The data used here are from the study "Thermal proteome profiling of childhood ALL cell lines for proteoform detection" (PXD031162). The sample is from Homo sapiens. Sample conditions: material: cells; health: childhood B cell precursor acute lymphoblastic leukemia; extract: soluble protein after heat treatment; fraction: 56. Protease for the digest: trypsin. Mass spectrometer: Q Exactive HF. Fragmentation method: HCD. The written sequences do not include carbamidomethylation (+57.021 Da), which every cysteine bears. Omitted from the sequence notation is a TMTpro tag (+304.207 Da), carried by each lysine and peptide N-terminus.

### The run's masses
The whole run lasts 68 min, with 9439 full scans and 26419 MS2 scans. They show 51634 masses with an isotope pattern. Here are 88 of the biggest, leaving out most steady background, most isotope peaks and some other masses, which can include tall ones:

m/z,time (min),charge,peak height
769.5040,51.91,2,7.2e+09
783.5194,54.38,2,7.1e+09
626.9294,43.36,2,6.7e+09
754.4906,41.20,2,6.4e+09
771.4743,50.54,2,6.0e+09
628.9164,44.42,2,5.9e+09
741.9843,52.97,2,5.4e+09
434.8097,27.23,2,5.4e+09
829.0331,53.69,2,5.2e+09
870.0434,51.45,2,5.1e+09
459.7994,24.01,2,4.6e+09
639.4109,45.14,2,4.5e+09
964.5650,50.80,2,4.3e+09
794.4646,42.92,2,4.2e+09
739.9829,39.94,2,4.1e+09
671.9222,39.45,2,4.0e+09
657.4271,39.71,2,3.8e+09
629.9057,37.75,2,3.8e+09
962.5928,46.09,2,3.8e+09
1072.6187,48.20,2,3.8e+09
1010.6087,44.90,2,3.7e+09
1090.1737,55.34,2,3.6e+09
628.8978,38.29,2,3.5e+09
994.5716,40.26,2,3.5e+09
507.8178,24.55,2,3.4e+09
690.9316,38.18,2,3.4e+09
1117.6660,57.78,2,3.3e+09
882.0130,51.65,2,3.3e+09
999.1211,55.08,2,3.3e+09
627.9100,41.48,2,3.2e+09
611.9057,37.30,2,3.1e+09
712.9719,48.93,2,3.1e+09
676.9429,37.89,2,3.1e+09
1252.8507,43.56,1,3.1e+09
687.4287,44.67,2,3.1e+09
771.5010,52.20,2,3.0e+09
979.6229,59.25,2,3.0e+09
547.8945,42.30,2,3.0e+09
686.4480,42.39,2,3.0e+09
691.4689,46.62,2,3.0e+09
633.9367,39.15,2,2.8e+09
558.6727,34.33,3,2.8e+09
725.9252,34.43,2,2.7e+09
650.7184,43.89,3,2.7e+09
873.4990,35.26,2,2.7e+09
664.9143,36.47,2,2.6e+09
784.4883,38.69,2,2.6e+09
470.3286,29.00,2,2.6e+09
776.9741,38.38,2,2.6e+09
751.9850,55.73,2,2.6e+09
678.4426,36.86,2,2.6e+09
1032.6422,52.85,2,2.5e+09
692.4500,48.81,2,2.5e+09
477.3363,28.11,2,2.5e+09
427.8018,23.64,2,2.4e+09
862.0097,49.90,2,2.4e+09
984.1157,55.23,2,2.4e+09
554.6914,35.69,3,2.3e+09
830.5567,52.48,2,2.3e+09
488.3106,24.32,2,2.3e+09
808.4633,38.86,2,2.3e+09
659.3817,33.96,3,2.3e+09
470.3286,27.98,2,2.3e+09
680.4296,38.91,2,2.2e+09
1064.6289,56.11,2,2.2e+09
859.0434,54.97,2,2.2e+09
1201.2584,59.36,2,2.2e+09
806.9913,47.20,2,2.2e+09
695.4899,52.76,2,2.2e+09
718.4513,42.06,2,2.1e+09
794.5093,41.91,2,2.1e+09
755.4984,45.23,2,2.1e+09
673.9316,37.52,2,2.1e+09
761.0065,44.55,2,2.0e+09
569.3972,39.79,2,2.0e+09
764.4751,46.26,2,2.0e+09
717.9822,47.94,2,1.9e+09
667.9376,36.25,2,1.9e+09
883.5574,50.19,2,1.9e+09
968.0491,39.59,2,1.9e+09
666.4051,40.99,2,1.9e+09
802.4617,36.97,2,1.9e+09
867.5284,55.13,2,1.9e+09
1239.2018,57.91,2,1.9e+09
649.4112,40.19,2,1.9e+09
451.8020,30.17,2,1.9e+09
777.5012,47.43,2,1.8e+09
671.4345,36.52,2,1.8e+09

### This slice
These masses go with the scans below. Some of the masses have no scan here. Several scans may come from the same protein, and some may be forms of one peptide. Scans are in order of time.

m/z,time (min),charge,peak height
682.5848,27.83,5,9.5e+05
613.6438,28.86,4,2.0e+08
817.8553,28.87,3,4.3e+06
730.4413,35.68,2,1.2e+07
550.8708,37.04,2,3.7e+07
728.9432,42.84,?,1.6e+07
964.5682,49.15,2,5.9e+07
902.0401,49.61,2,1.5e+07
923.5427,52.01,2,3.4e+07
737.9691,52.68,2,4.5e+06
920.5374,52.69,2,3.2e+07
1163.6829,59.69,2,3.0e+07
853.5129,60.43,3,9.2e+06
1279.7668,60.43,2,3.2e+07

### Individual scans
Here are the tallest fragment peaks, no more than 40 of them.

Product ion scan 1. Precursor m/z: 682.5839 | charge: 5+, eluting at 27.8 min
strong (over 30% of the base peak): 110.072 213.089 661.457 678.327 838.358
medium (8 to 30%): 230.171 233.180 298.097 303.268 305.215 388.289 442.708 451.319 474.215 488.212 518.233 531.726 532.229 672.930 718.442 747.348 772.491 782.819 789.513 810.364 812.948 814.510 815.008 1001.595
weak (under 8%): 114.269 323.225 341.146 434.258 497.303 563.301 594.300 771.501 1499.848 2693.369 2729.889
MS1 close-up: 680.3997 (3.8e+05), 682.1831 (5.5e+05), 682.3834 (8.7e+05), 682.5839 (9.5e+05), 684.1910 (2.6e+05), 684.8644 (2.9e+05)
What each peak is: y1 +K = 451.32, y3 +PL = 661.46, y4 +Q = 789.51, y6 +PD = 1001.60, y9^2+ +PPK = 814.51, b1 +E = 434.26, b2 +E = 563.30, b3 +D = 678.33, b4 +C = 838.36, b5^2+ +H = 488.21, b6^2+ +S = 531.73, y4-18 = 771.50, y4-17 = 772.49, a4 = 810.36, internal-PD = 213.09, internal-CH = 298.10, internal-PDQ = 341.15, internal-PTSK = 718.44, imm H = 110.07, intact tag = 305.22, b6^2+ M+1 = 532.23, y9^2+ M+1 = 815.01
Sequence: EEDCHSPTSKPPKPDQPLK with an M+2 precursor
Conf.: very high, 99%
Protein: Eukaryotic translation initiation factor 4B (EIF4B, P23588)

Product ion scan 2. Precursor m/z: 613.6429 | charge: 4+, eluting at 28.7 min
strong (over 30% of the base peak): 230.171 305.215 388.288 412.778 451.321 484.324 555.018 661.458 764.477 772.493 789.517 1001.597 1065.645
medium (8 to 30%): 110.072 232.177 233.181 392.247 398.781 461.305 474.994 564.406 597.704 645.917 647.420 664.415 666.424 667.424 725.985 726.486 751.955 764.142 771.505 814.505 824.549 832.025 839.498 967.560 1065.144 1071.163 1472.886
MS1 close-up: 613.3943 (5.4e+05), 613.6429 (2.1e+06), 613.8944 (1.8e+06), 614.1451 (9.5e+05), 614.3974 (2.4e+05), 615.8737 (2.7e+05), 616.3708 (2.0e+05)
What each peak is: y1 +K = 451.32, y2 +L = 564.41, y3 +P = 661.46, y4 +Q = 789.52, y6 +PD = 1001.60, y9^2+ +PPK = 814.51, b1 +S = 392.25, b2 +K = 824.55, b2^2+ = 412.78, b3^2+ +P = 461.31, b5^2+ +PK = 725.99, b5^3+ = 484.32, b7^2+ +PD = 832.03, b7^3+ = 555.02, b8^3+ +Q = 597.70, y4-18 = 771.51, y4-17 = 772.49, internal-PPKPD = 839.50, internal-PPKPDQ = 967.56, intact tag = 305.22, b5^2+ M+1 = 726.49
Sequence: SKPPKPDQPLK
Conf.: very high, 99%
Protein: Eukaryotic translation initiation factor 4B (EIF4B, P23588)

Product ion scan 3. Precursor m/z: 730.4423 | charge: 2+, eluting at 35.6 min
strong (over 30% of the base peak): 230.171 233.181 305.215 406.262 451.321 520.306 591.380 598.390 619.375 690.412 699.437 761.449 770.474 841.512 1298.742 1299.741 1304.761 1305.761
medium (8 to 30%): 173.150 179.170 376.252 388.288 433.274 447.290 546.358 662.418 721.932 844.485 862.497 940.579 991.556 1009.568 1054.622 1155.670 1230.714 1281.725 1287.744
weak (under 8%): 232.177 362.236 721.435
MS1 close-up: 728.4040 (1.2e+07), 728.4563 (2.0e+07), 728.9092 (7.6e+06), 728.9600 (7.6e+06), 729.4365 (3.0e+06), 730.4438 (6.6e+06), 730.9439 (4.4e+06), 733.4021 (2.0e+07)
What each peak is: y1 +K = 451.32, y2 +F = 598.39, y3 +T = 699.44, y4 +A = 770.47, y5 +A = 841.51, y6 +V = 940.58, y7 +N = 1054.62, b1 +T = 406.26, b2 +N = 520.31, b3 +V = 619.38, b4 +A = 690.41, b5 +A = 761.45, b6 +T = 862.50, b7 +F = 1009.57, b6-18 = 844.49, b7-18 = 991.56, a3 = 591.38, a4 = 662.42, p-18^2+ = 721.44, p-17^2+ = 721.93, intact tag = 305.22
Sequence: TNVAATFK
Conf.: very high, 99%
Protein: ATP-citrate synthase (ACLY, P53396)

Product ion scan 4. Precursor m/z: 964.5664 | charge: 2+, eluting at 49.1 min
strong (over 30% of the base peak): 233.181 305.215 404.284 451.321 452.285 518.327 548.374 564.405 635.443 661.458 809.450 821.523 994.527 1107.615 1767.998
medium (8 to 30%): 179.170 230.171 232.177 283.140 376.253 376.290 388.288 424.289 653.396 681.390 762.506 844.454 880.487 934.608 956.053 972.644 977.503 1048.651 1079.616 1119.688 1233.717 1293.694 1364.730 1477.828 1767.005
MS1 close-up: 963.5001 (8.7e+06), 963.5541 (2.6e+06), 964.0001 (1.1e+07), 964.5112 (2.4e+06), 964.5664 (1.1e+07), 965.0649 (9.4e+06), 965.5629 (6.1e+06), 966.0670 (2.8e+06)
What each peak is: y1 +K = 451.32, y2 +L = 564.41, y3 +A = 635.44, y4 +W = 821.52, y5 +I = 934.61, y6 +N = 1048.65, y7 +A = 1119.69, b1 +V = 404.28, b2 +N = 518.33, b3 +Y = 681.39, b4 +Q = 809.45, b5 +A = 880.49, b6 +N = 994.53, b7 +I = 1107.62, b8 +W = 1293.69, b9 +A = 1364.73, b10 +L = 1477.83, b6-17 = 977.50, a1 = 376.29, a3 = 653.40, a7 = 1079.62, p-17^2+ = 956.05, intact tag = 305.22
Sequence: VNYQANIWALK
Conf.: very high, 99%
Protein: S-methyl-5'-thioadenosine phosphorylase (MTAP, Q13126)

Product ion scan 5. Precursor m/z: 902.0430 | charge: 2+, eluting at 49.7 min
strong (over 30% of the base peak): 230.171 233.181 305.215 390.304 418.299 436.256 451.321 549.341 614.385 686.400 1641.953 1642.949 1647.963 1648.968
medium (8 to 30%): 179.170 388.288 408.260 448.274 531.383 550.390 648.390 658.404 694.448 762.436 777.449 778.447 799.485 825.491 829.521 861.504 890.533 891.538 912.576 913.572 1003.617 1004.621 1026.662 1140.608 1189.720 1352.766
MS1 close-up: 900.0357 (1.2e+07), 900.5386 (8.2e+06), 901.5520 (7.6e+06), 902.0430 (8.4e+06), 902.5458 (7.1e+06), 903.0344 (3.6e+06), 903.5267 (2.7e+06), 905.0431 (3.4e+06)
What each peak is: y1 +K = 451.32, y2 +V = 550.39, b1 +I = 418.30, b2 +L = 531.38, b3 +Y = 694.45, b4 +M = 825.49, b7 +SNN = 1140.61, b9 +LV = 1352.77, a1 = 390.30, intact tag = 305.22
Sequence: ILYMSNNLVK
Conf.: very high, 99%
Protein: Dynein axonemal light chain 1 (DNAL1, Q4LDG9)

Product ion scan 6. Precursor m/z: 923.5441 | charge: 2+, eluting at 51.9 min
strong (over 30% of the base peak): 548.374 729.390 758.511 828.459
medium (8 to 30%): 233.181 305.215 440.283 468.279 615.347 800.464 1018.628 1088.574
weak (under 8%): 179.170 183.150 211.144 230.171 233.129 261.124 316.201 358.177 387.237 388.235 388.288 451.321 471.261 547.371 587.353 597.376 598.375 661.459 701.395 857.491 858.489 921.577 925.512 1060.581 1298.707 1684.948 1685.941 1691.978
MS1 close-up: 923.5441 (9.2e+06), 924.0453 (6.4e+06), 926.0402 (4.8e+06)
What each peak is: y1 +K = 451.32, y2 +P = 548.37, y3 +L = 661.46, y4 +P = 758.51, y5 +Y = 921.58, y6 +P = 1018.63, b1 +Y = 468.28, b2 +F = 615.35, b3 +N = 729.39, b4 +V = 828.46, b5 +P = 925.51, b6 +Y = 1088.57, b8 +PL = 1298.71, a1 = 440.28, a2 = 587.35, a3 = 701.40, a4 = 800.46, a6 = 1060.58, internal-PL-28 = 183.15, internal-PL = 211.14, internal-PY-28 = 233.13, internal-PY = 261.12, internal-PYP = 358.18, internal-PYPL = 471.26, intact tag = 305.22
Sequence: YFNVPYPLPK
Conf.: very high, 99%
Protein: Puromycin-sensitive aminopeptidase (NPEPPS, P55786) (or a close relative)

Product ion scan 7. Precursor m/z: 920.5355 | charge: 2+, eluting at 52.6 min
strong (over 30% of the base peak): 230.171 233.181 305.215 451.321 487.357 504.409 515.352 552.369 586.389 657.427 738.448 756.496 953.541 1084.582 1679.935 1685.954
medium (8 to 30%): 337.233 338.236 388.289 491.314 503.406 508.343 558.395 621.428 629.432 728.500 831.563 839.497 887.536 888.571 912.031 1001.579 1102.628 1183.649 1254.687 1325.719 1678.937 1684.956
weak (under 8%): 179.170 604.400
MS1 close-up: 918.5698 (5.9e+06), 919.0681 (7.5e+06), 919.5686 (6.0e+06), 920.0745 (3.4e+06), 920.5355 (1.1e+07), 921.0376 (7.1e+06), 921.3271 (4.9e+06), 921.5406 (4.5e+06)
What each peak is: y1 +K = 451.32, y2 +T = 552.37, y3 +W = 738.45, y4 +T = 839.50, y5 +N = 953.54, y6 +M = 1084.58, y7 +V = 1183.65, y8 +A = 1254.69, y9 +A = 1325.72, b2 +PI = 515.35, b3 +A = 586.39, b4 +A = 657.43, b5 +V = 756.50, b6 +M = 887.54, b7 +N = 1001.58, b8 +T = 1102.63, a2 = 487.36, a3 = 558.40, a4 = 629.43, a5 = 728.50, p-17^2+ = 912.03, intact tag = 305.22
Sequence: PIAAVMNTWTK
Conf.: very high, 99%
Protein: Puromycin-sensitive aminopeptidase (NPEPPS, P55786)

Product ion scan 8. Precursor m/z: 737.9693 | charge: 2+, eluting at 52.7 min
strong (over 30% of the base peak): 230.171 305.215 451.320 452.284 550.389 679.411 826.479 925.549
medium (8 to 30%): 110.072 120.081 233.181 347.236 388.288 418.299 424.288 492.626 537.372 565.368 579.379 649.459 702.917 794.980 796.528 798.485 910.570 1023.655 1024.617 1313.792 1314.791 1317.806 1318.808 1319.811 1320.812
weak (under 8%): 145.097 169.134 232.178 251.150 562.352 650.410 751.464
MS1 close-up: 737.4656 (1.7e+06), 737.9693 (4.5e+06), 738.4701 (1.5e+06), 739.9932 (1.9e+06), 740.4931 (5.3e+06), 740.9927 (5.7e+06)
What each peak is: y1 +K = 451.32, y2 +V = 550.39, y3 +V = 649.46, y4 +F = 796.53, y5 +N = 910.57, y6 +I = 1023.66, b1 +F = 452.28, b2 +I = 565.37, b3 +N = 679.41, b4 +F = 826.48, b5 +V = 925.55, b6 +V = 1024.62, a1 = 424.29, a2 = 537.37, a4 = 798.49, imm F = 120.08, intact tag = 305.22
Sequence: FINFVVK
Conf.: very high, 99%
Protein: N-acetylneuraminate lyase (NPL, Q9BXD5)

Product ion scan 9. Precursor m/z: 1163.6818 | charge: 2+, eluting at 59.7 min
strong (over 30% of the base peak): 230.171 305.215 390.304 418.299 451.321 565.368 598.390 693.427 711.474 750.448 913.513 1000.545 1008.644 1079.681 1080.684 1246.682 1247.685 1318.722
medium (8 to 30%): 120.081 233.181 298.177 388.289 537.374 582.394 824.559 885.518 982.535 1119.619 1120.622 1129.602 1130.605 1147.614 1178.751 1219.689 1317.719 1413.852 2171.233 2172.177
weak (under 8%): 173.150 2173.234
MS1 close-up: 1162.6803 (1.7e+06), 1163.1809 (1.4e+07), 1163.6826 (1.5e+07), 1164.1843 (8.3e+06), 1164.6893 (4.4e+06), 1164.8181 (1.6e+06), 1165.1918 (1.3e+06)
What each peak is: y1 +K = 451.32, y2 +F = 598.39, y3 +L = 711.47, y4 +I = 824.56, y6 +PS = 1008.64, y7 +A = 1079.68, y8 +V = 1178.75, b1 +L = 418.30, b2 +F = 565.37, b3 +Q = 693.43, b4 +G = 750.45, b5 +Y = 913.51, b6 +S = 1000.55, b7 +F = 1147.61, b8 +V = 1246.68, b9 +A = 1317.72, b6-18 = 982.54, b7-18 = 1129.60, a1 = 390.30, a2 = 537.37, a5 = 885.52, a7 = 1119.62, internal-PSI = 298.18, imm F = 120.08, intact tag = 305.22, y7 M+1 = 1080.68, a7 M+1 = 1120.62, b7-18 M+1 = 1130.61, b8 M+1 = 1247.69, b9 M+1 = 1318.72
Sequence: LFQGYSFVAPSILFK with an M+1 precursor
Conf.: very high, 99%
Protein: Ribosomal protein S6 kinase alpha-5 (RPS6KA5, O75582)

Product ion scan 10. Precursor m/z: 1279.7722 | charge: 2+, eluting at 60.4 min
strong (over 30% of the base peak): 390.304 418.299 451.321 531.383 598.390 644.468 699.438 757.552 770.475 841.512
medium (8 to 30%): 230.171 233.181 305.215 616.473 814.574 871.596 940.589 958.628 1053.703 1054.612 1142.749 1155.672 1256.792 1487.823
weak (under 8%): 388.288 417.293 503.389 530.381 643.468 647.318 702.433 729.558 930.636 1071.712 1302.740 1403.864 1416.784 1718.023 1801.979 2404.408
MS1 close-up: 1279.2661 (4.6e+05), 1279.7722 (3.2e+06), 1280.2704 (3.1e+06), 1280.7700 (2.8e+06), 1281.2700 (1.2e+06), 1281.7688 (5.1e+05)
Compared with scan 3, this peptide measures about 1098.66 Da heavier. Shared peaks include scan 3's y1, y2, y3, y4, y5 and y6. Moved by the same mass: that scan's b3 to 1718.02 (b14 here).
What each peak is: y1 +K = 451.32, y2 +F = 598.39, y3 +T = 699.44, y4 +A = 770.48, y5 +A = 841.51, y6 +V = 940.59, y8 +TN = 1155.67, y9 +F = 1302.74, y10 +N = 1416.78, y11 +A = 1487.82, y15 = 1801.98, b1 +I = 418.30, b2 +L = 531.38, b3 +I = 644.47, b4 +I = 757.55, b5 +G = 814.57, b6 +G = 871.60, b7 +S = 958.63, b8 +I = 1071.71, b9 +A = 1142.75, b10 +N = 1256.79, b11 +F = 1403.86, b14 +TNV = 1718.02, b8-18 = 1053.70, a1 = 390.30, a2 = 503.39, a3 = 616.47, a4 = 729.56, a7 = 930.64, intact tag = 305.22
Sequence: ILIIGGSIANFTNVAATFK
Conf.: very high, 99%
Protein: ATP-citrate synthase (ACLY, P53396)

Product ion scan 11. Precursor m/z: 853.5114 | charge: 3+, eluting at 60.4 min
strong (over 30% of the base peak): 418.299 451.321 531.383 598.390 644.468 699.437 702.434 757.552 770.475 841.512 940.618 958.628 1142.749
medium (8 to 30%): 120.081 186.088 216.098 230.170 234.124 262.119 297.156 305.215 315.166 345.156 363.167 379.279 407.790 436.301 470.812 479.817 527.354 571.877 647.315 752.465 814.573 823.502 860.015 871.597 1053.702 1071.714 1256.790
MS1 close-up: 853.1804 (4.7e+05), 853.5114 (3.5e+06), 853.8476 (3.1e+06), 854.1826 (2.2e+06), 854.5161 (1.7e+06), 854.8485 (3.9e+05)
The same neutral mass as scan 10, in a different charge state and at about the same time. Recurring here: that scan's b8, b9, b10, y1, y2, y3, y4 and y5.
What each peak is: y1 +K = 451.32, y2 +F = 598.39, y3 +T = 699.44, y4 +A = 770.48, y5 +A = 841.51, b1 +I = 418.30, b2 +L = 531.38, b3 +I = 644.47, b4 +I = 757.55, b5 +G = 814.57, b6 +G = 871.60, b7 +S = 958.63, b8 +I = 1071.71, b9 +A = 1142.75, b10 +N = 1256.79, y4-18 = 752.47, y5-18 = 823.50, b7-18 = 940.62, b8-18 = 1053.70, internal-AN = 186.09, internal-TN = 216.10, internal-NF-28 = 234.12, internal-NF = 262.12, internal-TNV-18 = 297.16, internal-TNV = 315.17, internal-NFT-18 = 345.16, internal-NFT = 363.17, imm F = 120.08, intact tag = 305.22
Sequence: ILIIGGSIANFTNVAATFK
Conf.: very high, 99%
Protein: ATP-citrate synthase (ACLY, P53396)

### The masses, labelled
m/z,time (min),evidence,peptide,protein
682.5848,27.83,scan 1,EEDCHSPTSKPPKPDQPLK with an M+2 precursor,EIF4B
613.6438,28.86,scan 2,SKPPKPDQPLK,EIF4B
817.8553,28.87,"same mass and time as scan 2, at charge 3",SKPPKPDQPLK,EIF4B
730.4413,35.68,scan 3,TNVAATFK,ACLY
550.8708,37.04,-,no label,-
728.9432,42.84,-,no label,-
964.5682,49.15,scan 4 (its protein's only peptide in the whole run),VNYQANIWALK,MTAP (rests on one peptide)
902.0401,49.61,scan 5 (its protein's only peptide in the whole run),ILYMSNNLVK,DNAL1 (rests on one peptide)
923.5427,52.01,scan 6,YFNVPYPLPK,NPEPPS (or a close relative)
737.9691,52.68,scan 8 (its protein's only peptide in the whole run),FINFVVK,NPL (rests on one peptide)
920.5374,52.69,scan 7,PIAAVMNTWTK,NPEPPS
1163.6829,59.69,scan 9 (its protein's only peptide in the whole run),LFQGYSFVAPSILFK with an M+1 precursor,RPS6KA5 (rests on one peptide)
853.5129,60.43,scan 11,ILIIGGSIANFTNVAATFK,ACLY
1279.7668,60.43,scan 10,ILIIGGSIANFTNVAATFK,ACLY

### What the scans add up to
- Scans 1 and 2: 2 peptides of Eukaryotic translation initiation factor 4B (EIF4B, P23588). These scans cover residues 454-472 of its 611 residues.
- Scans 3, 10 and 11: 2 peptides of ATP-citrate synthase (ACLY, P53396). These scans cover residues 337-355 of its 1101 residues.
- Scans 6 and 7: 2 peptides of Puromycin-sensitive aminopeptidase (NPEPPS, P55786). These scans cover residues 295-304 and 489-499 of its 919 residues. 1 of the peptides could also come from a close relative.